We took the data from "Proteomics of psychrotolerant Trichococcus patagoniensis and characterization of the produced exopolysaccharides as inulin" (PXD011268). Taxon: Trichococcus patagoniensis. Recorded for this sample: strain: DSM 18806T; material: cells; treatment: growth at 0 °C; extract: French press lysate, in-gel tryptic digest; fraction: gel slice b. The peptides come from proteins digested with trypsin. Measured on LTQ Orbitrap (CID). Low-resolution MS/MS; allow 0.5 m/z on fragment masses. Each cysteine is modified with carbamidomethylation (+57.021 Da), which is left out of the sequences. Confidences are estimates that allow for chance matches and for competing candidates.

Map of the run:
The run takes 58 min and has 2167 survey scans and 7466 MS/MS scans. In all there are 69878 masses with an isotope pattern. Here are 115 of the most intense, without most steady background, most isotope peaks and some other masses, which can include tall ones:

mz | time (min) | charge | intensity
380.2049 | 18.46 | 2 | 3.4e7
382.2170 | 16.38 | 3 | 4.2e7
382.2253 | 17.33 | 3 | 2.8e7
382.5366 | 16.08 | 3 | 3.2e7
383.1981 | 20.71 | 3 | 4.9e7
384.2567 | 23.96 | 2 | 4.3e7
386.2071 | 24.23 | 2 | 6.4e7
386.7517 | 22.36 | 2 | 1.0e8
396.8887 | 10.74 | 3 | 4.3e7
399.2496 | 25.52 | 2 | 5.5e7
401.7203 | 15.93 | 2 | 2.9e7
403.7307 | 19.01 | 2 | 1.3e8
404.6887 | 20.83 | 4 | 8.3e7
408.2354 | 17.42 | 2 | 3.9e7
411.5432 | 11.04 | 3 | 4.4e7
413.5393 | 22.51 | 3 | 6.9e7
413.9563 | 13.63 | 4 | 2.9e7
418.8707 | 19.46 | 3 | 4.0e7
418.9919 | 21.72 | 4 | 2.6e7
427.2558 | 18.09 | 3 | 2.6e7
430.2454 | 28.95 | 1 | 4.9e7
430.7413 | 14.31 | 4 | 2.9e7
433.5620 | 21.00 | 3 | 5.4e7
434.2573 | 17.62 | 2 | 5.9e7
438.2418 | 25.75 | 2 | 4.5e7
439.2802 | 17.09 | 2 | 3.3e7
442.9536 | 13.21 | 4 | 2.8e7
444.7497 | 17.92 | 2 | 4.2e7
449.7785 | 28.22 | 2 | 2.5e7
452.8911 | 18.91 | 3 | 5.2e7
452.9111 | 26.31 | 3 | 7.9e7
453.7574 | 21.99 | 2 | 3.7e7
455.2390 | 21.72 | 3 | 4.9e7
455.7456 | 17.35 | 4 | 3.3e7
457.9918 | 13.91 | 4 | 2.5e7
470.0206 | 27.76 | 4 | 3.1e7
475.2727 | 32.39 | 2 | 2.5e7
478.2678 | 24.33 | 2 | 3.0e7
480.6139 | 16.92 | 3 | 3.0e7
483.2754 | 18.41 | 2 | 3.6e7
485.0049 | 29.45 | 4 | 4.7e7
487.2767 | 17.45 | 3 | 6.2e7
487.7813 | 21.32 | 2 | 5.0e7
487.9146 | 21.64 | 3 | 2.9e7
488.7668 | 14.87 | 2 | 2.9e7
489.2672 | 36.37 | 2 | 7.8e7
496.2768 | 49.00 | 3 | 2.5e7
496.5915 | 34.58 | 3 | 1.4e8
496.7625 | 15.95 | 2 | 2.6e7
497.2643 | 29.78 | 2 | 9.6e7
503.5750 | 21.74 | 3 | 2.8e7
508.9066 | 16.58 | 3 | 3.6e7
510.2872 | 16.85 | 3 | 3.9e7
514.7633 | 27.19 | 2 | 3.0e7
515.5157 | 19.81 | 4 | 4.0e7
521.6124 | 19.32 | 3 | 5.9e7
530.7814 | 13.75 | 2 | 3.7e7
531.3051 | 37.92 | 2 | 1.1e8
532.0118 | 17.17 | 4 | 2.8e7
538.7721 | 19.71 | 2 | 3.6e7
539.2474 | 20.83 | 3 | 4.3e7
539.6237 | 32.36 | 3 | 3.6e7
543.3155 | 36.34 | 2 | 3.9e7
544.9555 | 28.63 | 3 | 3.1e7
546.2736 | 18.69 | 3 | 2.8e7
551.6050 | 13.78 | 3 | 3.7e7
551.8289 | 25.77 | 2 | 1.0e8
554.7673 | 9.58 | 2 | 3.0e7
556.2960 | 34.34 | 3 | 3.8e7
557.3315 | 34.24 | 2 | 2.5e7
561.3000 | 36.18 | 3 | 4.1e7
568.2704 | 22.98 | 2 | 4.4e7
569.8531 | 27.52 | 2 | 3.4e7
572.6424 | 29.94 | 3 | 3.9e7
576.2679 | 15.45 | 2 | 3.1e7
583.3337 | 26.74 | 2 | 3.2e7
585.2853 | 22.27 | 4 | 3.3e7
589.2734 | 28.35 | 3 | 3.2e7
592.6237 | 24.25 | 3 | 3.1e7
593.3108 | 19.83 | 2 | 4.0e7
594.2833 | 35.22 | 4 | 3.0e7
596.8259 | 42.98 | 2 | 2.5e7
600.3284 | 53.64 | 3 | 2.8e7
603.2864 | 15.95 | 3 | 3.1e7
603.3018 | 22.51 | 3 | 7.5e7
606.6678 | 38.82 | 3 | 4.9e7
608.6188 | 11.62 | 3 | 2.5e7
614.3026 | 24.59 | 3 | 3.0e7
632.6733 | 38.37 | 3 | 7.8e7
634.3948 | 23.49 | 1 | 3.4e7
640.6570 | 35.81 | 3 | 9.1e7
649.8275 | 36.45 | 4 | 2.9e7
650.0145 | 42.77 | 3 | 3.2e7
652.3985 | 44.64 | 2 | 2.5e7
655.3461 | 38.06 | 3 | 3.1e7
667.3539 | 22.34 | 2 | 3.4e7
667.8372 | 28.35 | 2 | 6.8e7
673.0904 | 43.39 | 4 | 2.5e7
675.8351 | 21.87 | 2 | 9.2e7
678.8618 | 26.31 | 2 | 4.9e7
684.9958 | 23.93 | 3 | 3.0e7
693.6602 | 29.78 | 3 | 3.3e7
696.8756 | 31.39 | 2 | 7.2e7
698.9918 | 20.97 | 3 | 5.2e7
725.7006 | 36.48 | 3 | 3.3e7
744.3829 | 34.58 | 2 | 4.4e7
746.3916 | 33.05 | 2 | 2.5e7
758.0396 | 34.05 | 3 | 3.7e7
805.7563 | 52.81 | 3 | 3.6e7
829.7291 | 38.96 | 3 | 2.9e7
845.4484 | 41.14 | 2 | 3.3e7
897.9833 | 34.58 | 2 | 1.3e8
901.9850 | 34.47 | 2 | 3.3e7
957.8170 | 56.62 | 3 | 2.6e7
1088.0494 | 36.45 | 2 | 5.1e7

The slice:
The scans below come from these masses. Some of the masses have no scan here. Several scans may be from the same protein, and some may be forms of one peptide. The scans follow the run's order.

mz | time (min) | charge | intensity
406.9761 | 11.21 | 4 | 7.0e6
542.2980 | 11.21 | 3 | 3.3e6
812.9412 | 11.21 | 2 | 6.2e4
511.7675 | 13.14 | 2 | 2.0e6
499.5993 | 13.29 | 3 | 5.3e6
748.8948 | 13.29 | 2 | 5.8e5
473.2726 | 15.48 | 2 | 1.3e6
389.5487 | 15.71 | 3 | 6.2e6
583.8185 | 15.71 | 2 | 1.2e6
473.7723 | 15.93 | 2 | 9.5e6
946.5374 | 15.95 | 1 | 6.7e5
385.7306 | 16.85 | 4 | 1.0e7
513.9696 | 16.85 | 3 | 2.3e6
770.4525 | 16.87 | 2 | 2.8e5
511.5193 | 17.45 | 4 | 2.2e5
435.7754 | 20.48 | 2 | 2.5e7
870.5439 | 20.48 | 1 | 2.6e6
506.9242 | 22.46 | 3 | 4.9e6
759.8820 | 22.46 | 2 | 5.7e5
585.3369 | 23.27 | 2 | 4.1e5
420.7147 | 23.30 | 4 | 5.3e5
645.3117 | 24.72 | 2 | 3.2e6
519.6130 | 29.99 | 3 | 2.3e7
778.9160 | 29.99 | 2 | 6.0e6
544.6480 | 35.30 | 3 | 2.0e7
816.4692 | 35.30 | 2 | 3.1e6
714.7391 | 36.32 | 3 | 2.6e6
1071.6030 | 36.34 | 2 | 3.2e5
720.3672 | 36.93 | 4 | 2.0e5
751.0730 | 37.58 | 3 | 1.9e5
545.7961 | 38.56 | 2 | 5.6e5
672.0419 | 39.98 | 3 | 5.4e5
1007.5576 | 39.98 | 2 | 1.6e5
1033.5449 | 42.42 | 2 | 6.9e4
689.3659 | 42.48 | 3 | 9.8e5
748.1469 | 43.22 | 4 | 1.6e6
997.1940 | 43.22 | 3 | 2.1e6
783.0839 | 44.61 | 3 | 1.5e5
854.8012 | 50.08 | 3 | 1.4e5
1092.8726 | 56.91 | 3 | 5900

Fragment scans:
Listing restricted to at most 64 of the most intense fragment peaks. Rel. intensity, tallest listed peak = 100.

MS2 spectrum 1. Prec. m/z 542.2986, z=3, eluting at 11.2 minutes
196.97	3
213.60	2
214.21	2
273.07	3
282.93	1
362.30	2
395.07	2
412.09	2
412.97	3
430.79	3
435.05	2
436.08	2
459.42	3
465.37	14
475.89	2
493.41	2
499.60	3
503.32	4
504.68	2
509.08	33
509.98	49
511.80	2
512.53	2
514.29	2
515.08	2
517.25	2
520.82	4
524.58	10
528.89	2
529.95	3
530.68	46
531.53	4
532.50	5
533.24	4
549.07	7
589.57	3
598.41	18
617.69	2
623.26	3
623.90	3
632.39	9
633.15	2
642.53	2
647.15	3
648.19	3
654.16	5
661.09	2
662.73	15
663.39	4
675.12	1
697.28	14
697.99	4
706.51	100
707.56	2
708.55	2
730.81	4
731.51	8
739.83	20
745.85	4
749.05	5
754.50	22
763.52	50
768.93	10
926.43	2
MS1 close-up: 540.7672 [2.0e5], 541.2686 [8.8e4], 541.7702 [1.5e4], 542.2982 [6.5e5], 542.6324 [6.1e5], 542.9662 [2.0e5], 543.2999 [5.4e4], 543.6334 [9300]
Fragment matches: {"273.07": "a3", "362.30": "y3", "465.37": "y12-H2O+++", "549.07": "y9++", "598.41": "y10++", "632.39": "b11++", "662.73": "y11++", "697.28": "y12-H2O++", "706.51": "y12++", "739.83": "b13++", "754.50": "y13-H2O++", "763.52": "y13++"}
Leading candidate: VNSEVVHINRDSKK (99%)
From: NADPH-dependent 2,4-dienoyl-CoA reductase/sulfur reductase-like enzyme (C8U37_10848, A0A2T5IKY5)

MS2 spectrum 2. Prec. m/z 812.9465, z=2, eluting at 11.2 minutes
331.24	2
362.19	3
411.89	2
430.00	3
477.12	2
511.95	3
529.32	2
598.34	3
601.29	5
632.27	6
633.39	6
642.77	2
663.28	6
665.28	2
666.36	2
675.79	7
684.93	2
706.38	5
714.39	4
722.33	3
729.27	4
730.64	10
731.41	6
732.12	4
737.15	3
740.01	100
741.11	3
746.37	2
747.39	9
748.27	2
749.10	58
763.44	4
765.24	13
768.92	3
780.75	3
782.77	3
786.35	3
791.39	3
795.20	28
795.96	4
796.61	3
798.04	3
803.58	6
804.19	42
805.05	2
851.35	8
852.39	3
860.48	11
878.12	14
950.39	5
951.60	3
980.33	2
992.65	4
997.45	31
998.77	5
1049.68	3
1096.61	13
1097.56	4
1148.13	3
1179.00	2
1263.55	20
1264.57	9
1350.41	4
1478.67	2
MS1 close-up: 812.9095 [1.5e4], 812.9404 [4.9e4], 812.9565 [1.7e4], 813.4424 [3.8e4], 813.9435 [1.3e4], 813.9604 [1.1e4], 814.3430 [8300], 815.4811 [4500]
The same neutral mass as scan 1, at another charge and at about the same time. Recurring here: scan 1's b13++, y3, y10++, y12++ and y13++.
Fragment matches: {"362.19": "y3", "430.00": "b4", "477.12": "y4", "529.32": "b5", "598.34": "y10++", "633.39": "y5", "706.38": "y12++", "729.27": "y6-H2O", "740.01": "b13++", "747.39": "y6", "763.44": "y13++", "765.24": "b7", "804.19": "prec-H2O++", "860.48": "y7", "992.65": "b9", "997.45": "y8", "1096.61": "y9", "1097.56": "y9 isotope", "1263.55": "b11", "1264.57": "b11 isotope", "1478.67": "b13"}
Leading candidate: VNSEVVHINRDSKK (99%)
From: NADPH-dependent 2,4-dienoyl-CoA reductase/sulfur reductase-like enzyme (C8U37_10848, A0A2T5IKY5)

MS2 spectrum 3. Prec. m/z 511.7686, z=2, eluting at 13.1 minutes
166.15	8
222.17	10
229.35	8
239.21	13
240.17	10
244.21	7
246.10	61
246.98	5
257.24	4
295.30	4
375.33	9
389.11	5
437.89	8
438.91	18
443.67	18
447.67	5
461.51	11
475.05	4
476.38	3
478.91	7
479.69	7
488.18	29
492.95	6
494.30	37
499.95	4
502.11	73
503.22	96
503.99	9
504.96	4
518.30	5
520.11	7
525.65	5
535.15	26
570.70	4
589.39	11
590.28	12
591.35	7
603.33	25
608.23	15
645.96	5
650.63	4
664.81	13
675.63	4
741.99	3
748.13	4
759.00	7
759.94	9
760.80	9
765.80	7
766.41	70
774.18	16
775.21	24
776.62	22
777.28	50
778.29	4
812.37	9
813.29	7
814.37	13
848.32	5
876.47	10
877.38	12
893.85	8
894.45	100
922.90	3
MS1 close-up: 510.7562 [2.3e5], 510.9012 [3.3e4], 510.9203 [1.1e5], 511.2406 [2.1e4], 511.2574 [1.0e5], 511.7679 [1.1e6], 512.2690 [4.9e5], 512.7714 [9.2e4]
Fragment matches: {"239.21": "b2-H2O", "246.10": "y2", "257.24": "b2", "375.33": "y3", "447.67": "y7++", "488.18": "y4", "518.30": "b4-NH3", "535.15": "b4", "603.33": "y5", "766.41": "y6", "777.28": "b6", "778.29": "b6 isotope", "848.32": "b7", "876.47": "y7-H2O", "877.38": "y7-NH3", "894.45": "y7"}
Leading candidate: KQYDIEAR (99%)
From: NADPH-dependent 2,4-dienoyl-CoA reductase/sulfur reductase-like enzyme (C8U37_10848, A0A2T5IKY5)

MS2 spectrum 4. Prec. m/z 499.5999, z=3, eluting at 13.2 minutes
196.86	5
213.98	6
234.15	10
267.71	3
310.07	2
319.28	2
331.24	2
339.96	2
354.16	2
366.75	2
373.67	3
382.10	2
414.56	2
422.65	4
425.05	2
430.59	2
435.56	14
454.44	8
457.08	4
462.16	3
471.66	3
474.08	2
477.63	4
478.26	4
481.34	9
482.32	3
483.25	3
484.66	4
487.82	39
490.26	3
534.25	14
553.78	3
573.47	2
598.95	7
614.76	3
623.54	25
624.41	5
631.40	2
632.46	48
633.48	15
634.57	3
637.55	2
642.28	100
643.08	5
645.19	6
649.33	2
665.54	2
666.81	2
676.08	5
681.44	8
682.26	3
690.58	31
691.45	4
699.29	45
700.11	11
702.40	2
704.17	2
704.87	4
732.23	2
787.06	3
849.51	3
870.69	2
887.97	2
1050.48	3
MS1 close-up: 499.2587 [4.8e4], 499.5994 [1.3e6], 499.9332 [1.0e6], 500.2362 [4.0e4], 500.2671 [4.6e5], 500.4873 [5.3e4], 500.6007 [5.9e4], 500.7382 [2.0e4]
Against scan 1, the neutral mass is about 128.10 Da lighter. Shared peaks include scan 1's b11++. Shifted by that mass, divided by the ion's charge: scan 1's b13++ to 676.08 (b12++ here), y3 to 234.15 (y2 here), y10++ to 534.25 (y9++ here), y11++ to 598.95 (y10++ here), y12++ to 642.28 (y11++ here).
Fragment matches: {"213.98": "b2", "234.15": "y2", "331.24": "y3-H2O", "435.56": "y7++", "487.82": "b9-H2O++", "534.25": "y9++", "598.95": "y10++", "623.54": "b11-H2O++", "632.46": "b11++", "642.28": "y11++", "676.08": "b12++", "690.58": "y12-H2O++", "699.29": "y12++"}
Leading candidate: VNSEVVHINRDSK (99%)
From: NADPH-dependent 2,4-dienoyl-CoA reductase/sulfur reductase-like enzyme (C8U37_10848, A0A2T5IKY5)

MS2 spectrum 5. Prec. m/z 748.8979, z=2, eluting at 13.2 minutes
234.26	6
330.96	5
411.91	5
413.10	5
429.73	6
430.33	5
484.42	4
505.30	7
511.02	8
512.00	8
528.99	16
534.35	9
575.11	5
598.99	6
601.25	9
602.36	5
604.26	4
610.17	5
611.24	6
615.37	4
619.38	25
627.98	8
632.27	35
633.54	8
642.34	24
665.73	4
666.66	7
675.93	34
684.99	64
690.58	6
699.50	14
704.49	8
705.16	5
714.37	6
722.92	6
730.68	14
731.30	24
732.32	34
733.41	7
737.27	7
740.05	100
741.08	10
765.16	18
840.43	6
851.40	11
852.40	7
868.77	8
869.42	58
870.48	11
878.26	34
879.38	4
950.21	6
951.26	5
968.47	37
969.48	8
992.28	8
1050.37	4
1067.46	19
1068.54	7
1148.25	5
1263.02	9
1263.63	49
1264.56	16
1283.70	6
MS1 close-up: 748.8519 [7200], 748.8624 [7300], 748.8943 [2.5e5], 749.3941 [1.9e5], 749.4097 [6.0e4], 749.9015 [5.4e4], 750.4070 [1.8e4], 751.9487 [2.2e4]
The same neutral mass as scan 4, at another charge and at about the same time. Recurring here: scan 4's b11++, b12++, y2, y9++, y10++, y11++ and y12++.
Fragment matches: {"234.26": "y2", "330.96": "y3-H2O", "505.30": "y4", "512.00": "b5-NH3", "528.99": "b5", "534.35": "y9++", "598.99": "y10++", "601.25": "y5-H2O", "610.17": "b6-H2O", "611.24": "b6-NH3", "619.38": "y5", "632.27": "b11++", "633.54": "y11-H2O++", "642.34": "y11++", "675.93": "b12++", "699.50": "y12++", "714.37": "y6-H2O", "732.32": "y6", "733.41": "y6 isotope", "737.27": "a7", "740.05": "prec-H2O++", "765.16": "b7", "851.40": "y7-H2O", "869.42": "y7", "870.48": "y7 isotope", "878.26": "b8", "879.38": "b8 isotope", "968.47": "y8", "969.48": "y8 isotope", "992.28": "b9", "1067.46": "y9", "1068.54": "y9 isotope", "1263.63": "b11", "1264.56": "b11 isotope", "1283.70": "y11"}
Leading candidate: VNSEVVHINRDSK (99%)
From: NADPH-dependent 2,4-dienoyl-CoA reductase/sulfur reductase-like enzyme (C8U37_10848, A0A2T5IKY5)

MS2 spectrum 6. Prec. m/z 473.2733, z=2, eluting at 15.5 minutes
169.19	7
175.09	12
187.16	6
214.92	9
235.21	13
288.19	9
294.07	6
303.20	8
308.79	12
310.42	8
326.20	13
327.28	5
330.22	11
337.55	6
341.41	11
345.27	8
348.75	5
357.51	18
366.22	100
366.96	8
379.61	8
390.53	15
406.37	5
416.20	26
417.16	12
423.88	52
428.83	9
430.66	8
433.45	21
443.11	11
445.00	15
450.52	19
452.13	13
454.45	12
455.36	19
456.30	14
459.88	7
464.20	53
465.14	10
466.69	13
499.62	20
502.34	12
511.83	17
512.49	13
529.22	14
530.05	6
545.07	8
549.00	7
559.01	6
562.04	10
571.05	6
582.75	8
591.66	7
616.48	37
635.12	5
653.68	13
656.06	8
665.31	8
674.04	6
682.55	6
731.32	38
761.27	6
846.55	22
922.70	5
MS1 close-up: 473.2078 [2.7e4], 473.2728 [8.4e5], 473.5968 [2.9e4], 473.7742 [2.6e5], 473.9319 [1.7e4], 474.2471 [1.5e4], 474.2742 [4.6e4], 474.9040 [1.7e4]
Fragment matches: {"175.09": "y1", "187.16": "a2", "214.92": "b2", "303.20": "y2", "308.79": "y5++", "330.22": "b3", "366.22": "y6++", "416.20": "y3", "423.88": "y7++", "464.20": "prec-H2O++", "529.22": "y4", "616.48": "y5", "731.32": "y6", "846.55": "y7"}
Leading candidate: VDDSIIKR (99%)
From: Alkyl hydroperoxide reductase subunit F (C8U37_1082, A0A2T5IKS9)

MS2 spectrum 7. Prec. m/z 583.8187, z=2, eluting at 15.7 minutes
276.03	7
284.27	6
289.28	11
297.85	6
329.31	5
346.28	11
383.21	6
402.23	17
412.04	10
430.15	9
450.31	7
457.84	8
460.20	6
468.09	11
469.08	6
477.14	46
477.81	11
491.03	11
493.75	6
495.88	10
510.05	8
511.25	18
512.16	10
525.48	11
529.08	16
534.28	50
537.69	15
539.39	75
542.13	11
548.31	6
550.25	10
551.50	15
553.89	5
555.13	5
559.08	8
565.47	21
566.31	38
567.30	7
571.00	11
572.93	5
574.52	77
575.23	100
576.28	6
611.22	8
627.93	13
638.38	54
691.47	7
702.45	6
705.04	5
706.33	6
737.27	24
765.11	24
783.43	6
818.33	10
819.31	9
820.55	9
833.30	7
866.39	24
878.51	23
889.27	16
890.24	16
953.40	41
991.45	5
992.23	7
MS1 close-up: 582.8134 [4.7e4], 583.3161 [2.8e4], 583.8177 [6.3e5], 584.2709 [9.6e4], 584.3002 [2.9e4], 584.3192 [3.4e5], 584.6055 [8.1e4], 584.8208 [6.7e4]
Relative to scan 5, this peptide measures about 330.16 Da lighter. Recurring here: that scan's b5, b7, b8 and b9. Shifted by that mass: that scan's y5 to 289.28 (y2 here), y6 to 402.23 (y3 here), y7 to 539.39 (y4 here), y8 to 638.38 (y5 here), y9 to 737.27 (y6 here).
Fragment matches: {"289.28": "y2", "402.23": "y3", "412.04": "b4-H2O", "430.15": "b4", "477.14": "y8++", "511.25": "b5-H2O", "529.08": "b5", "534.28": "y9++", "539.39": "y4", "574.52": "prec-H2O++", "611.22": "b6-NH3", "638.38": "y5", "737.27": "y6", "765.11": "b7", "866.39": "y7", "878.51": "b8", "953.40": "y8", "992.23": "b9"}
Leading candidate: VNSEVVHINR (99%)
From: NADPH-dependent 2,4-dienoyl-CoA reductase/sulfur reductase-like enzyme (C8U37_10848, A0A2T5IKY5)

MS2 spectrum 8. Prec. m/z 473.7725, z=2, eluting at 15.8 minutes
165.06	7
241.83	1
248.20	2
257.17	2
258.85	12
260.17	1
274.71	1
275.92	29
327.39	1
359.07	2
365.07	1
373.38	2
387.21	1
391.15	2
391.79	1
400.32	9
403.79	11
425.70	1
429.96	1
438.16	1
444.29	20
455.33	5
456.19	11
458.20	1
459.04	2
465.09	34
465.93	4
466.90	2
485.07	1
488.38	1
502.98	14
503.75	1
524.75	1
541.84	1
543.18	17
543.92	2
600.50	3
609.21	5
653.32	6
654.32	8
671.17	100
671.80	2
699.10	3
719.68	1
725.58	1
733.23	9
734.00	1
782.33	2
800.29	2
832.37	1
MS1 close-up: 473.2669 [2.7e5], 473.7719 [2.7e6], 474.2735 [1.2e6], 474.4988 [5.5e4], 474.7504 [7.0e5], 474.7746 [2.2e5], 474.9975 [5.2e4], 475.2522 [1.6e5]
Fragment matches: {"258.85": "b2-NH3", "275.92": "b2", "400.32": "y7++", "403.79": "b3", "444.29": "y4", "502.98": "b4", "543.18": "y5", "653.32": "y6-H2O", "654.32": "y6-NH3", "671.17": "y6", "699.10": "b6", "800.29": "b7"}
Leading candidate: FQQVPVTK (99%)
From: NADPH-dependent 2,4-dienoyl-CoA reductase/sulfur reductase-like enzyme (C8U37_10848, A0A2T5IKY5)

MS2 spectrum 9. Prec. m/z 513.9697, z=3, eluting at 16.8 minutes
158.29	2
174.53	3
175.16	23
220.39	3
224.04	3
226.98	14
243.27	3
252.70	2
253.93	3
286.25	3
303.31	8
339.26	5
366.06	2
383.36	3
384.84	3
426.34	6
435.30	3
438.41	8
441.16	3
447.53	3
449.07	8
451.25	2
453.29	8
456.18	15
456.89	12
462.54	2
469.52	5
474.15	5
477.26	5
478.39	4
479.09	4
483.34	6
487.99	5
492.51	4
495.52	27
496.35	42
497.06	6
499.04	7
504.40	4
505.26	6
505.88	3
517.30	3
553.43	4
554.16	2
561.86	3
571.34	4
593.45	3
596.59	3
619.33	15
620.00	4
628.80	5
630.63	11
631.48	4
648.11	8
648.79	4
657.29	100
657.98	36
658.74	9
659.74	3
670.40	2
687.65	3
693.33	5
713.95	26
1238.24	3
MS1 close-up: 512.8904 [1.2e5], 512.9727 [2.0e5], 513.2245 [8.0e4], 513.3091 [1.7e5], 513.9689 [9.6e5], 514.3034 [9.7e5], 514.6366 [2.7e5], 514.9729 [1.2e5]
Fragment matches: {"175.16": "y1", "226.98": "b2", "303.31": "y2", "456.18": "b14+++", "483.34": "b5", "517.30": "y4", "561.86": "b12++", "593.45": "y11++", "619.33": "b13++", "628.80": "y12++", "657.29": "y13++", "670.40": "y6-H2O", "713.95": "y14++"}
Leading candidate: ILGAQAIGKGNVDKR (99%)
From: NADPH-dependent 2,4-dienoyl-CoA reductase/sulfur reductase-like enzyme (C8U37_10848, A0A2T5IKY5)

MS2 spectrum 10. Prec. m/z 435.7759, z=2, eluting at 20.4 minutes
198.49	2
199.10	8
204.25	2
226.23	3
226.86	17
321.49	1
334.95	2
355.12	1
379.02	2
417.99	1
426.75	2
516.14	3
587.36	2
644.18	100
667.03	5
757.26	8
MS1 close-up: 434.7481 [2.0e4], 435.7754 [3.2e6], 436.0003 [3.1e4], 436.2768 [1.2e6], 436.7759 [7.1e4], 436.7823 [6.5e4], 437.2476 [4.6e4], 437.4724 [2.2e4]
Fragment matches: {"199.10": "a2", "226.86": "b2", "355.12": "b4", "426.75": "prec-H2O++", "516.14": "y5", "644.18": "y7", "667.03": "b7", "757.26": "y8"}
Leading candidate: ILGAQAIGK (99%)
From: NADPH-dependent 2,4-dienoyl-CoA reductase/sulfur reductase-like enzyme (C8U37_10848, A0A2T5IKY5)

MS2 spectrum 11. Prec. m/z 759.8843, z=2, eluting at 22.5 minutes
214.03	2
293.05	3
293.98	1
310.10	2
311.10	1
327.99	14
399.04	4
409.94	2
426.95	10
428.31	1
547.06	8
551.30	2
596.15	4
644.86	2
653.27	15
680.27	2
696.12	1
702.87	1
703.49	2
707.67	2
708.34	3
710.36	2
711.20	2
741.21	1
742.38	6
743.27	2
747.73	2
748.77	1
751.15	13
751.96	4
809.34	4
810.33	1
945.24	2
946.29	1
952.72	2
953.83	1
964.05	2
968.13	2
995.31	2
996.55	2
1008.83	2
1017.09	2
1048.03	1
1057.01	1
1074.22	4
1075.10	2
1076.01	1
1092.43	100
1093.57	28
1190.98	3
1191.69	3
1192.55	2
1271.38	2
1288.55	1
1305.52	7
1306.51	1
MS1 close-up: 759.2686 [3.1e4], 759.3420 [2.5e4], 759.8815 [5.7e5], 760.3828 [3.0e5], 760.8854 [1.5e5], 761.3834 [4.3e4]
Fragment matches: {"214.03": "b2", "327.99": "b3", "399.04": "a4", "426.95": "b4", "547.06": "y9++", "596.15": "y10++", "653.27": "y11++", "680.27": "y5", "710.36": "b7", "809.34": "y6", "810.33": "y6 isotope", "1092.43": "y9", "1093.57": "y9 isotope", "1191.69": "y10", "1192.55": "y10 isotope", "1305.52": "y11", "1306.51": "y11 isotope"}
Leading candidate: NVNVPGEEEFRTK (99%)
From: Alkyl hydroperoxide reductase subunit F (C8U37_1082, A0A2T5IKS9)

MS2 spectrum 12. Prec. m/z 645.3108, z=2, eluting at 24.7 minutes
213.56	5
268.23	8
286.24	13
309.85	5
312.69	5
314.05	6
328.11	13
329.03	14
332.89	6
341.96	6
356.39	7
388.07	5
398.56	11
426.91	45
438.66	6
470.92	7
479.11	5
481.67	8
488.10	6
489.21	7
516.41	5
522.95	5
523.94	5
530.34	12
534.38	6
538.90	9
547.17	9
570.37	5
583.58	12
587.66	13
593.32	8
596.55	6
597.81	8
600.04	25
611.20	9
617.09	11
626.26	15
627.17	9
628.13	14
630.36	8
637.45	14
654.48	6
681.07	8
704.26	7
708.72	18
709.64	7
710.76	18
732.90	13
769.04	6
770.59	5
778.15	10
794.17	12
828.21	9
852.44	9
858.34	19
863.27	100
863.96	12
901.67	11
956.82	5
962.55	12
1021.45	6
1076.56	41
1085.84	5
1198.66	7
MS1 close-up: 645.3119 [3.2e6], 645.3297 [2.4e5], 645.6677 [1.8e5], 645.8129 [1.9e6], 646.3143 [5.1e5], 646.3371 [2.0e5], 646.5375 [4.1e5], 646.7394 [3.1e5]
Compared with scan 11, this peptide measures about 229.15 Da lighter. Recurring here: that scan's b3 and b4. Moved by the same mass, divided by the ion's charge: scan 11's y9 to 863.27 (y7 here), y10 to 962.55 (y8 here), y10++ to 481.67 (y8++ here), y11 to 1076.56 (y9 here), y11++ to 538.90 (y9++ here).
Fragment matches: {"328.11": "b3", "426.91": "b4", "481.67": "y8++", "538.90": "y9++", "863.27": "y7", "962.55": "y8", "1076.56": "y9"}
Leading candidate: NVNVPGEEEFR (60%) / another sequence or form (40%)
From: Alkyl hydroperoxide reductase subunit F (C8U37_1082, A0A2T5IKS9), if the peptide is right

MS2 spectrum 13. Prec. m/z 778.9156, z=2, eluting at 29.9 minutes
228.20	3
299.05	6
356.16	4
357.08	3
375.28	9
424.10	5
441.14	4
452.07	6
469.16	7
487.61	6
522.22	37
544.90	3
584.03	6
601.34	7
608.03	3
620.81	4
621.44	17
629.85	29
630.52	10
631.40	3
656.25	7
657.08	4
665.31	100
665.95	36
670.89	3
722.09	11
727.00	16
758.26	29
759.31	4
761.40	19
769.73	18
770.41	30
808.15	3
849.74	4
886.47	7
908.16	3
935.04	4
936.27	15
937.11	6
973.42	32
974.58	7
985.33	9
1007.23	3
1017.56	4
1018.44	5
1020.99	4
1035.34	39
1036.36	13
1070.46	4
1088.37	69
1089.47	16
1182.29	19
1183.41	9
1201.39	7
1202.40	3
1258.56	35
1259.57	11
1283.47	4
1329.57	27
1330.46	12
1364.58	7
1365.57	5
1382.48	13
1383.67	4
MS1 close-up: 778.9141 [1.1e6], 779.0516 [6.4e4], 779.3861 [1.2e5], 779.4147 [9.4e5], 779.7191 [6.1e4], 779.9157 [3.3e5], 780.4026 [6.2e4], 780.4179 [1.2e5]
Fragment matches: {"299.05": "b3", "356.16": "b4", "375.28": "y3", "441.14": "a5", "452.07": "b5-NH3", "469.16": "b5", "522.22": "y4", "544.90": "y9++", "584.03": "b6", "601.34": "y10++", "621.44": "y5", "629.85": "y11++", "665.31": "y12++", "722.09": "y13++", "758.26": "y6", "759.31": "y6 isotope", "769.73": "prec-H2O++", "886.47": "y7", "936.27": "b9", "937.11": "b9 isotope", "973.42": "y8", "974.58": "y8 isotope", "1018.44": "b10-NH3", "1035.34": "b10", "1036.36": "b10 isotope", "1070.46": "y9-H2O", "1088.37": "y9", "1089.47": "y9 isotope", "1182.29": "b11", "1183.41": "b11 isotope", "1201.39": "y10", "1202.40": "y10 isotope", "1258.56": "y11", "1259.57": "y11 isotope", "1283.47": "b12", "1329.57": "y12", "1330.46": "y12 isotope", "1364.58": "b13-H2O", "1382.48": "b13", "1383.67": "b13 isotope"}
Leading candidate: NIAGIDSQHVFTVR (99%)
From: NADPH-dependent 2,4-dienoyl-CoA reductase/sulfur reductase-like enzyme (C8U37_10848, A0A2T5IKY5)

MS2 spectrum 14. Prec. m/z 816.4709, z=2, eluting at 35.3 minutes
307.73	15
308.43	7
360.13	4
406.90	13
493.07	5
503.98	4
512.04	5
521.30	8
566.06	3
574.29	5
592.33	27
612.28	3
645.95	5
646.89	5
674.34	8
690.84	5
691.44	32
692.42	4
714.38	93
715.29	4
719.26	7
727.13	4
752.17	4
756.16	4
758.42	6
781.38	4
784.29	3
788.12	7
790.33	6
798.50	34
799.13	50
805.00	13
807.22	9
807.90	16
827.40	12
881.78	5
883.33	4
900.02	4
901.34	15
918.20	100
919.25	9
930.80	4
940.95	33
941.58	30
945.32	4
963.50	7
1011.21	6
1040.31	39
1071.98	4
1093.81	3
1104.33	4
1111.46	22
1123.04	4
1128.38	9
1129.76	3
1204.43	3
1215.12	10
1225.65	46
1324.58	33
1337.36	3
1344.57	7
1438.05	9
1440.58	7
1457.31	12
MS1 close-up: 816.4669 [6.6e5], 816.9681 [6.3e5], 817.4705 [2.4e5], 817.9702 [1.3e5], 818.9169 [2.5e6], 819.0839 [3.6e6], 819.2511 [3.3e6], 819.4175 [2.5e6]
Fragment matches: {"307.73": "b3", "406.90": "b4", "493.07": "a5", "574.29": "b6-H2O", "592.33": "b6", "674.34": "b7-NH3", "691.44": "b7", "692.42": "b7 isotope", "714.38": "y6", "715.29": "y6 isotope", "719.26": "y13++", "805.00": "b8", "807.22": "prec-H2O++", "827.40": "y7", "901.34": "b9-NH3", "918.20": "b9", "919.25": "b9 isotope", "941.58": "y8", "1040.31": "y9", "1111.46": "y10", "1128.38": "b11", "1225.65": "y11", "1324.58": "y12", "1344.57": "b13", "1440.58": "b14-NH3"}
Leading candidate: GHLVNAVNIPLSELR (99%)
From: NADPH-dependent 2,4-dienoyl-CoA reductase/sulfur reductase-like enzyme (C8U37_10848, A0A2T5IKY5)

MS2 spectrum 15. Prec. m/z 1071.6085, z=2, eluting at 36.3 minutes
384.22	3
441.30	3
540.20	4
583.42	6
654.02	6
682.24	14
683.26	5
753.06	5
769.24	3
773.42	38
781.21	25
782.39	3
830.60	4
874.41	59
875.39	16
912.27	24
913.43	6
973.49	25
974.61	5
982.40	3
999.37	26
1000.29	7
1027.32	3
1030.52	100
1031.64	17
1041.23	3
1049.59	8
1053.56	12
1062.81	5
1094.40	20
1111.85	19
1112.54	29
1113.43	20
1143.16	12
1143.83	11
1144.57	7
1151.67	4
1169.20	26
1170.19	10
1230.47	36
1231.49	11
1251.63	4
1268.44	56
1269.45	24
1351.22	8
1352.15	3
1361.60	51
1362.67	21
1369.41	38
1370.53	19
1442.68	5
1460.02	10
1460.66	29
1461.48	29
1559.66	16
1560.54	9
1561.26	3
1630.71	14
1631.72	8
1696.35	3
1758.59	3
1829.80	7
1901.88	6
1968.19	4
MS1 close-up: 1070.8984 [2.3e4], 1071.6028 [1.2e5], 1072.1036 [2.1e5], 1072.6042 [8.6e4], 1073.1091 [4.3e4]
Fragment matches: {"384.22": "b4", "583.42": "b6", "682.24": "b7", "683.26": "b7 isotope", "773.42": "y7", "781.21": "b8", "782.39": "b8 isotope", "874.41": "y8", "875.39": "y8 isotope", "912.27": "b9", "913.43": "b9 isotope", "973.49": "y9", "974.61": "y9 isotope", "982.40": "b10-NH3", "999.37": "b10", "1000.29": "b10 isotope", "1030.52": "y10", "1031.64": "y10 isotope", "1094.40": "b11-H2O", "1112.54": "b11", "1113.43": "b11 isotope", "1151.67": "b12-H2O", "1230.47": "y12", "1231.49": "y12 isotope", "1251.63": "b13-NH3", "1268.44": "b13", "1269.45": "b13 isotope", "1361.60": "y13", "1362.67": "y13 isotope", "1369.41": "b14", "1370.53": "b14 isotope", "1442.68": "y14-H2O", "1460.66": "y14", "1461.48": "y14 isotope", "1559.66": "y15", "1560.54": "y15 isotope", "1630.71": "y16", "1631.72": "y16 isotope", "1758.59": "y17", "1829.80": "y18"}
Leading candidate: KIAAQAVVMSIGVTPETSLAR (99%)
From: NADPH-dependent 2,4-dienoyl-CoA reductase/sulfur reductase-like enzyme (C8U37_10848, A0A2T5IKY5)

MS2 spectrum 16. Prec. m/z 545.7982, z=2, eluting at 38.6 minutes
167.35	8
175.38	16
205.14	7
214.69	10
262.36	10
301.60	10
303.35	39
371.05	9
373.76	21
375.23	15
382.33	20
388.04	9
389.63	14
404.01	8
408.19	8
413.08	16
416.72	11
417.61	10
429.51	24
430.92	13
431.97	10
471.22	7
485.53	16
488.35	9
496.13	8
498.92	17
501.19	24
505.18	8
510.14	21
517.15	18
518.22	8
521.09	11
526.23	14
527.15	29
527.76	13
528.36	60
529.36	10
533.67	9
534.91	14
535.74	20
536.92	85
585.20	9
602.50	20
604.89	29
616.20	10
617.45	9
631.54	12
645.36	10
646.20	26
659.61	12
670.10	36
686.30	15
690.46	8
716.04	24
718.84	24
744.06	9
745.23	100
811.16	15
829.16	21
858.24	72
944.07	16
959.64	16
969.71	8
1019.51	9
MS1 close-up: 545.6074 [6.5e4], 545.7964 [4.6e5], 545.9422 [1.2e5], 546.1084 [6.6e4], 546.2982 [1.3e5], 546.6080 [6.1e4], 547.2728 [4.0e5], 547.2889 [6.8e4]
Fragment matches: {"429.51": "y7++", "536.92": "prec-H2O++", "616.20": "y5", "716.04": "b6", "745.23": "y6", "811.16": "b7-H2O", "829.16": "b7", "858.24": "y7", "944.07": "b8"}
Leading candidate: MTIEQLIDK (99%)
From: Alkyl hydroperoxide reductase subunit F (C8U37_1082, A0A2T5IKS9)

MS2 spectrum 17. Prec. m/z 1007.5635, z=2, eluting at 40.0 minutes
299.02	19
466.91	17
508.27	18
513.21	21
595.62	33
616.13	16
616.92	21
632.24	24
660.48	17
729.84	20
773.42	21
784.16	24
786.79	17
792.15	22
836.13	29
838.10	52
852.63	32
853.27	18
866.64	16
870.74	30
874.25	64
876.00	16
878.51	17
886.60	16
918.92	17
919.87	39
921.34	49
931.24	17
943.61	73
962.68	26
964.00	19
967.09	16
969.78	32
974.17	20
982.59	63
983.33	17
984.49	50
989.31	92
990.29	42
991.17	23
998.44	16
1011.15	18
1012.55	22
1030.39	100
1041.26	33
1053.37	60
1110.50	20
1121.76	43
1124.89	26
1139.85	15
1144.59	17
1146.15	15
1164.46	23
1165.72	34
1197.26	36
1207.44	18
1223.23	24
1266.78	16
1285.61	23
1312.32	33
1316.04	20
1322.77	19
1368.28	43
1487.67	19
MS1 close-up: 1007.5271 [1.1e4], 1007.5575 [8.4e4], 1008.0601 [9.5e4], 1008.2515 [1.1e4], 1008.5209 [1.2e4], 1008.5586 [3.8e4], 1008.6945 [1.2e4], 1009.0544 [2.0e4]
Compared with scan 15, the neutral mass is about 128.09 Da lighter. Recurring here: scan 15's y7, y8 and y10. Shifted by that mass: scan 15's b9 to 784.16 (b8 here), b11 to 984.49 (b10 here).
Fragment matches: {"773.42": "y7", "784.16": "b8", "853.27": "b9-H2O", "874.25": "y8", "984.49": "b10", "998.44": "prec-H2O++", "1030.39": "y10", "1041.26": "b11"}
Leading candidate: IAAQAVVMSIGVTPETSLAR (90%)
From: NADPH-dependent 2,4-dienoyl-CoA reductase/sulfur reductase-like enzyme (C8U37_10848, A0A2T5IKY5)

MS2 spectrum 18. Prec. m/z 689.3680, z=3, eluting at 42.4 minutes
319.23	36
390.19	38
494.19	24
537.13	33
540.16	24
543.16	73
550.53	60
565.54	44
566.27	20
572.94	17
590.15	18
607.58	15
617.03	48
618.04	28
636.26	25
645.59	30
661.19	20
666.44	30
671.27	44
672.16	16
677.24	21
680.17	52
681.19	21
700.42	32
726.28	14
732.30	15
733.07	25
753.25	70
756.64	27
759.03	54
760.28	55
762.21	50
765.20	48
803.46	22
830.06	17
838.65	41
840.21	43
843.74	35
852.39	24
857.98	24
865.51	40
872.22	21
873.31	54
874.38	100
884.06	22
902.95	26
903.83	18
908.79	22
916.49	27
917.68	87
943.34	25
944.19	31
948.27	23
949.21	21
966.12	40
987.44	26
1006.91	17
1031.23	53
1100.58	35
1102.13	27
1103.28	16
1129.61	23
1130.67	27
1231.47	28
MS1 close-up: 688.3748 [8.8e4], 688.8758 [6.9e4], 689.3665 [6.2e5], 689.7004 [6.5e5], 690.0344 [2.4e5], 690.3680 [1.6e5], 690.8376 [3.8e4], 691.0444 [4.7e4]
Fragment matches: {"319.23": "y3", "390.19": "y4", "494.19": "b9++", "537.13": "y5", "540.16": "y10++", "543.16": "b5", "550.53": "b10++", "607.58": "b11++", "636.26": "b12++", "666.44": "y6", "762.21": "y14++", "765.20": "b14++", "840.21": "b8", "852.39": "y8", "874.38": "b16++", "917.68": "b17++", "966.12": "y9", "987.44": "b9", "1100.58": "b10"}
Leading candidate: KIMAVPTVFLNGEEFASGR (99%)
From: Alkyl hydroperoxide reductase subunit F (C8U37_1082, A0A2T5IKS9)

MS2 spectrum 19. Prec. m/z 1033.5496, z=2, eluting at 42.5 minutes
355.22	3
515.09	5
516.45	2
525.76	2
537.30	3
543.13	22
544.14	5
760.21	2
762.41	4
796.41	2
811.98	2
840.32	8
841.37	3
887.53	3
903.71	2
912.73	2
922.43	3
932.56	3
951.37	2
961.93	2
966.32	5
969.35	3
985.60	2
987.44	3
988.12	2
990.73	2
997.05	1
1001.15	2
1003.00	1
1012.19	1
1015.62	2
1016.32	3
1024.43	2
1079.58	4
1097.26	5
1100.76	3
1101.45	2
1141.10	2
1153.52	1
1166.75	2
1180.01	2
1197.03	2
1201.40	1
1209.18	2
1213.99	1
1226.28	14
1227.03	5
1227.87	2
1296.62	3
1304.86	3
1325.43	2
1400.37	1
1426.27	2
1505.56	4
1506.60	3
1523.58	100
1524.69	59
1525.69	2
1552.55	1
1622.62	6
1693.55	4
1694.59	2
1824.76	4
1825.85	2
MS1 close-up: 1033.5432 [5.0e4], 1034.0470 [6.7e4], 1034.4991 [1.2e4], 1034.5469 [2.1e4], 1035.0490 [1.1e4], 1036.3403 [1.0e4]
The same neutral mass as scan 18, in a different charge state and at about the same time. Recurring here: scan 18's b5, b8, b9, b10, y5, y9 and y14++.
Fragment matches: {"355.22": "b3-H2O", "515.09": "a5", "537.30": "y5", "543.13": "b5", "544.14": "b5 isotope", "762.41": "y14++", "811.98": "y15++", "840.32": "b8", "841.37": "b8 isotope", "912.73": "y17++", "966.32": "y9", "987.44": "b9", "1100.76": "b10", "1226.28": "y11", "1325.43": "y12", "1505.56": "y14-H2O", "1523.58": "y14", "1524.69": "y14 isotope", "1622.62": "y15", "1693.55": "y16", "1694.59": "y16 isotope", "1824.76": "y17", "1825.85": "y17 isotope"}
Leading candidate: KIMAVPTVFLNGEEFASGR (99%)
From: Alkyl hydroperoxide reductase subunit F (C8U37_1082, A0A2T5IKS9)

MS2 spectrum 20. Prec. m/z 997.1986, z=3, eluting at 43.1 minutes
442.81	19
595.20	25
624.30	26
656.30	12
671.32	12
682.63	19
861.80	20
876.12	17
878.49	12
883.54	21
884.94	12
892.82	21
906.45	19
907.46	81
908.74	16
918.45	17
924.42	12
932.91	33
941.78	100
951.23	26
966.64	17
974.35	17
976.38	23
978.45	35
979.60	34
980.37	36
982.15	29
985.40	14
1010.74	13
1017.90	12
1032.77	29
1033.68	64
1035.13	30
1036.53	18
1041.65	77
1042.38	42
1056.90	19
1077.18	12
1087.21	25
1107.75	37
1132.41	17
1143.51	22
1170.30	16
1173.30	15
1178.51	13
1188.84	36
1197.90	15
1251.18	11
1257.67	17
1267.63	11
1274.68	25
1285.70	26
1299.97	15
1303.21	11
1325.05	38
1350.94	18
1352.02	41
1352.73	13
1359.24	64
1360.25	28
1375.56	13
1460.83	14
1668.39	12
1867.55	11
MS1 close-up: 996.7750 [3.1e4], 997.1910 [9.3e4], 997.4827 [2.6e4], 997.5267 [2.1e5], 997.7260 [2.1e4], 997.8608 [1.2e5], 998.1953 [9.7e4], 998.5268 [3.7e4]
Fragment matches: {"595.20": "y5", "883.54": "b15-H2O++", "892.82": "b15++", "907.46": "y9", "932.91": "b16-H2O++", "941.78": "b16++", "1036.53": "y19++", "1041.65": "b18++", "1107.75": "y11", "1197.90": "b22++", "1274.68": "y23++", "1303.21": "b24++", "1325.05": "y24++"}
Leading candidate: NLITGEQYEESYDKLVLSPGASPILPR (90%)
From: NADPH-dependent 2,4-dienoyl-CoA reductase/sulfur reductase-like enzyme (C8U37_10848, A0A2T5IKY5)

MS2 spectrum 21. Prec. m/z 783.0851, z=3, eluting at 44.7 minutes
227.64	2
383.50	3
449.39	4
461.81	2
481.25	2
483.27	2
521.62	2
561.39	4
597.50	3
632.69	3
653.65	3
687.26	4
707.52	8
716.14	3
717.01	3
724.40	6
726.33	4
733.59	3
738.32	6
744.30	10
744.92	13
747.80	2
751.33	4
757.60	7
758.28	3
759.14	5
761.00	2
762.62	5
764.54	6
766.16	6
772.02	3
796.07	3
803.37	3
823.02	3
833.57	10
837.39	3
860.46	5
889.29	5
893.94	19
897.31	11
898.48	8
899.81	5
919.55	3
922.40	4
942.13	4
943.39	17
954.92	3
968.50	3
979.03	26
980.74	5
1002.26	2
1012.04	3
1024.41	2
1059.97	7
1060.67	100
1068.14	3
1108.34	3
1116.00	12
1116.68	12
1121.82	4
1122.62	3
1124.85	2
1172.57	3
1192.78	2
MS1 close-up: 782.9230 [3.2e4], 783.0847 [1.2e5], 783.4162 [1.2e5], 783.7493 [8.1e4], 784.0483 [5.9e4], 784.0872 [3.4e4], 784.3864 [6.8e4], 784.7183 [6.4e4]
Fragment matches: {"561.39": "b5", "707.52": "y19+++ or y12-NH3++", "893.94": "y16++", "943.39": "y17++", "979.03": "y18++", "1002.26": "b18++", "1060.67": "y19++"}
Leading candidate: NIYAVGDAIEVYSQLTHKPTK (90%)
From: NADPH-dependent 2,4-dienoyl-CoA reductase/sulfur reductase-like enzyme (C8U37_10848, A0A2T5IKY5)

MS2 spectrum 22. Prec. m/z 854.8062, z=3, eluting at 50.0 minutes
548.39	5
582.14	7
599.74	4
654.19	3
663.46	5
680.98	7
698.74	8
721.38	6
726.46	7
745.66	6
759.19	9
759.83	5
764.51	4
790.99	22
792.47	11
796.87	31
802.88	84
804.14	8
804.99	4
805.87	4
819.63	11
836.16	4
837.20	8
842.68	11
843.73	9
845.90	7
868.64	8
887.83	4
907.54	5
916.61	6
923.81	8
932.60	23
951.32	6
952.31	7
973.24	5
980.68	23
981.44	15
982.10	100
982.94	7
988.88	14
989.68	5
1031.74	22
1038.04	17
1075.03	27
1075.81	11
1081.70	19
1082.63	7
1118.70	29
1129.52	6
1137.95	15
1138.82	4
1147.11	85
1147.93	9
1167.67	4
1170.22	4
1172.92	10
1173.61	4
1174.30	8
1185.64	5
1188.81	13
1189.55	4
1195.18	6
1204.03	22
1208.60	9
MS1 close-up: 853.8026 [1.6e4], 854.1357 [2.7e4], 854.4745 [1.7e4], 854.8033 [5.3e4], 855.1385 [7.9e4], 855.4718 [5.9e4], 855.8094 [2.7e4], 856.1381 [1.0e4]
Fragment matches: {"680.98": "y14++", "792.47": "b17-H2O++", "796.87": "y24-H2O+++", "802.88": "y24+++", "868.64": "y17++", "932.60": "y18++", "982.10": "y19++", "1031.74": "y20++", "1075.03": "y21++", "1118.70": "y22++", "1147.11": "y23++", "1185.64": "b12-NH3", "1204.03": "y24++", "1208.60": "b25++"}
Leading candidate: GVIGSSVVQVFELGAASTGLNEKTAK (90%)
From: NADPH-dependent 2,4-dienoyl-CoA reductase/sulfur reductase-like enzyme (C8U37_10848, A0A2T5IKY5)

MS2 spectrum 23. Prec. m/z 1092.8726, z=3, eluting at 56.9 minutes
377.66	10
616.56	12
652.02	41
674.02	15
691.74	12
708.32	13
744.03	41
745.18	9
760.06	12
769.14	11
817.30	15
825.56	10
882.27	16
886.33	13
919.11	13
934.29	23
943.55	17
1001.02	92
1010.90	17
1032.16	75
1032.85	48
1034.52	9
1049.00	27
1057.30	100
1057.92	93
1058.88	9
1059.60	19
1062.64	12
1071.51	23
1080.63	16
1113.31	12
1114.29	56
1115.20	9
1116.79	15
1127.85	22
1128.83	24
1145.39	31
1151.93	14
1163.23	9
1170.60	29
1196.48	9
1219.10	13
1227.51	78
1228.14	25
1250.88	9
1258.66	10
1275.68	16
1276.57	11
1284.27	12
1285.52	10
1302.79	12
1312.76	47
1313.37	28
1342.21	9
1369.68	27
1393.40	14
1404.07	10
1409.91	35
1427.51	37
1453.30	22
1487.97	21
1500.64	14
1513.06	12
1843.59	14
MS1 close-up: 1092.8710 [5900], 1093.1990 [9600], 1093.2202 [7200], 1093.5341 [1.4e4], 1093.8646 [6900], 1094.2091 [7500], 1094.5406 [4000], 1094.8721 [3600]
Fragment matches: {"616.56": "y11++", "652.02": "y12++", "708.32": "y13++", "744.03": "y14++", "817.30": "y7", "886.33": "y17++", "943.55": "y18++", "1001.02": "y19++ or y28+++", "1057.30": "y20++", "1114.29": "y21++", "1116.79": "y10", "1145.39": "b10-H2O", "1170.60": "y22++", "1227.51": "y23++", "1258.66": "b11-H2O", "1284.27": "y24++", "1302.79": "y12", "1312.76": "y25++", "1369.68": "y26++", "1427.51": "y27++", "1487.97": "b28++", "1500.64": "y28++"}
Leading candidate: EM[Oxidation]M[Oxidation]DNGINLILDDGVQAIADDAIELQSGRK (99%)
From: NADPH-dependent 2,4-dienoyl-CoA reductase/sulfur reductase-like enzyme (C8U37_10848, A0A2T5IKY5)

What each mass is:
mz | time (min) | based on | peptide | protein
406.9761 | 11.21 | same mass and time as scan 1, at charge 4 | VNSEVVHINRDSKK | NADPH-dependent 2,4-dienoyl-CoA reductase/sulfur reductase-like enzyme (A0A2T5IKY5)
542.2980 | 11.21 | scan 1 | VNSEVVHINRDSKK | NADPH-dependent 2,4-dienoyl-CoA reductase/sulfur reductase-like enzyme (A0A2T5IKY5)
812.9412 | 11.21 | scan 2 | VNSEVVHINRDSKK | NADPH-dependent 2,4-dienoyl-CoA reductase/sulfur reductase-like enzyme (A0A2T5IKY5)
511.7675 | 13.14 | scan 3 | KQYDIEAR | NADPH-dependent 2,4-dienoyl-CoA reductase/sulfur reductase-like enzyme (A0A2T5IKY5)
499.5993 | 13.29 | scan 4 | VNSEVVHINRDSK | NADPH-dependent 2,4-dienoyl-CoA reductase/sulfur reductase-like enzyme (A0A2T5IKY5)
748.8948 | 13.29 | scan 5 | VNSEVVHINRDSK | NADPH-dependent 2,4-dienoyl-CoA reductase/sulfur reductase-like enzyme (A0A2T5IKY5)
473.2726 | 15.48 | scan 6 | VDDSIIKR | Alkyl hydroperoxide reductase subunit F (A0A2T5IKS9)
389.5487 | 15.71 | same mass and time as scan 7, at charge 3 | VNSEVVHINR | NADPH-dependent 2,4-dienoyl-CoA reductase/sulfur reductase-like enzyme (A0A2T5IKY5)
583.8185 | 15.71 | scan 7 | VNSEVVHINR | NADPH-dependent 2,4-dienoyl-CoA reductase/sulfur reductase-like enzyme (A0A2T5IKY5)
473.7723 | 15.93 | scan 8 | FQQVPVTK | NADPH-dependent 2,4-dienoyl-CoA reductase/sulfur reductase-like enzyme (A0A2T5IKY5)
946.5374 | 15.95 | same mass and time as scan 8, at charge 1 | FQQVPVTK | NADPH-dependent 2,4-dienoyl-CoA reductase/sulfur reductase-like enzyme (A0A2T5IKY5)
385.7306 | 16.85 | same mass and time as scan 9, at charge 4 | ILGAQAIGKGNVDKR | NADPH-dependent 2,4-dienoyl-CoA reductase/sulfur reductase-like enzyme (A0A2T5IKY5)
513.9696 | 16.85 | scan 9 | ILGAQAIGKGNVDKR | NADPH-dependent 2,4-dienoyl-CoA reductase/sulfur reductase-like enzyme (A0A2T5IKY5)
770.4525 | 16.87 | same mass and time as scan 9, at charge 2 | ILGAQAIGKGNVDKR | NADPH-dependent 2,4-dienoyl-CoA reductase/sulfur reductase-like enzyme (A0A2T5IKY5)
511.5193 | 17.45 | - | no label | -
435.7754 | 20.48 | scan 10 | ILGAQAIGK | NADPH-dependent 2,4-dienoyl-CoA reductase/sulfur reductase-like enzyme (A0A2T5IKY5)
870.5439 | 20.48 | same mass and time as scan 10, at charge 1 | ILGAQAIGK | NADPH-dependent 2,4-dienoyl-CoA reductase/sulfur reductase-like enzyme (A0A2T5IKY5)
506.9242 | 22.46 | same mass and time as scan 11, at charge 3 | NVNVPGEEEFRTK | Alkyl hydroperoxide reductase subunit F (A0A2T5IKS9)
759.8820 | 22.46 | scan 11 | NVNVPGEEEFRTK | Alkyl hydroperoxide reductase subunit F (A0A2T5IKS9)
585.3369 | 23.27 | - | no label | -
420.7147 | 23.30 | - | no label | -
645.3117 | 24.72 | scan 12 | NVNVPGEEEFR (uncertain) | Alkyl hydroperoxide reductase subunit F (A0A2T5IKS9), if the peptide is right
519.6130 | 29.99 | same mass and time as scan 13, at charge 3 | NIAGIDSQHVFTVR | NADPH-dependent 2,4-dienoyl-CoA reductase/sulfur reductase-like enzyme (A0A2T5IKY5)
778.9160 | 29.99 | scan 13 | NIAGIDSQHVFTVR | NADPH-dependent 2,4-dienoyl-CoA reductase/sulfur reductase-like enzyme (A0A2T5IKY5)
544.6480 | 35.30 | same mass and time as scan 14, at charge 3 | GHLVNAVNIPLSELR | NADPH-dependent 2,4-dienoyl-CoA reductase/sulfur reductase-like enzyme (A0A2T5IKY5)
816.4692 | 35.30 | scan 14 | GHLVNAVNIPLSELR | NADPH-dependent 2,4-dienoyl-CoA reductase/sulfur reductase-like enzyme (A0A2T5IKY5)
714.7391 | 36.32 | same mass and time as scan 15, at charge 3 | KIAAQAVVMSIGVTPETSLAR | NADPH-dependent 2,4-dienoyl-CoA reductase/sulfur reductase-like enzyme (A0A2T5IKY5)
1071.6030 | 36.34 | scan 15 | KIAAQAVVMSIGVTPETSLAR | NADPH-dependent 2,4-dienoyl-CoA reductase/sulfur reductase-like enzyme (A0A2T5IKY5)
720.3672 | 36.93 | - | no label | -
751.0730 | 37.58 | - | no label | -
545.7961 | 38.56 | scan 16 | MTIEQLIDK | Alkyl hydroperoxide reductase subunit F (A0A2T5IKS9)
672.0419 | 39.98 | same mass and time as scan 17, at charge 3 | IAAQAVVMSIGVTPETSLAR | NADPH-dependent 2,4-dienoyl-CoA reductase/sulfur reductase-like enzyme (A0A2T5IKY5)
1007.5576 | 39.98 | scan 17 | IAAQAVVMSIGVTPETSLAR | NADPH-dependent 2,4-dienoyl-CoA reductase/sulfur reductase-like enzyme (A0A2T5IKY5)
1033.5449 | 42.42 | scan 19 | KIMAVPTVFLNGEEFASGR | Alkyl hydroperoxide reductase subunit F (A0A2T5IKS9)
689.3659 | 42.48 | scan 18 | KIMAVPTVFLNGEEFASGR | Alkyl hydroperoxide reductase subunit F (A0A2T5IKS9)
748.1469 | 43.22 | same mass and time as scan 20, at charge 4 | NLITGEQYEESYDKLVLSPGASPILPR | NADPH-dependent 2,4-dienoyl-CoA reductase/sulfur reductase-like enzyme (A0A2T5IKY5)
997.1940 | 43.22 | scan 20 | NLITGEQYEESYDKLVLSPGASPILPR | NADPH-dependent 2,4-dienoyl-CoA reductase/sulfur reductase-like enzyme (A0A2T5IKY5)
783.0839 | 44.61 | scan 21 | NIYAVGDAIEVYSQLTHKPTK | NADPH-dependent 2,4-dienoyl-CoA reductase/sulfur reductase-like enzyme (A0A2T5IKY5)
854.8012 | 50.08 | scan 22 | GVIGSSVVQVFELGAASTGLNEKTAK | NADPH-dependent 2,4-dienoyl-CoA reductase/sulfur reductase-like enzyme (A0A2T5IKY5)
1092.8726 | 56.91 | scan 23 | EM[Oxidation]M[Oxidation]DNGINLILDDGVQAIADDAIELQSGRK | NADPH-dependent 2,4-dienoyl-CoA reductase/sulfur reductase-like enzyme (A0A2T5IKY5)

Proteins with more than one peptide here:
- Scans 1, 2, 3, 4, 5, 7, 8, 9, 10, 13, 14, 15, 17, 20, 21, 22 and 23: 15 peptides of NADPH-dependent 2,4-dienoyl-CoA reductase/sulfur reductase-like enzyme (C8U37_10848, A0A2T5IKY5). These scans cover residues 70-91, 96-136, 203-252, 276-296, 323-348, 387-401, 451-458 and 481-495 of its 565 residues.
- Scans 6, 11, 16, 18 and 19: 4 peptides of Alkyl hydroperoxide reductase subunit F (C8U37_1082, A0A2T5IKS9). These scans cover residues 103-110, 166-193 and 320-332 of its 510 residues. Scan 12 may belong here too.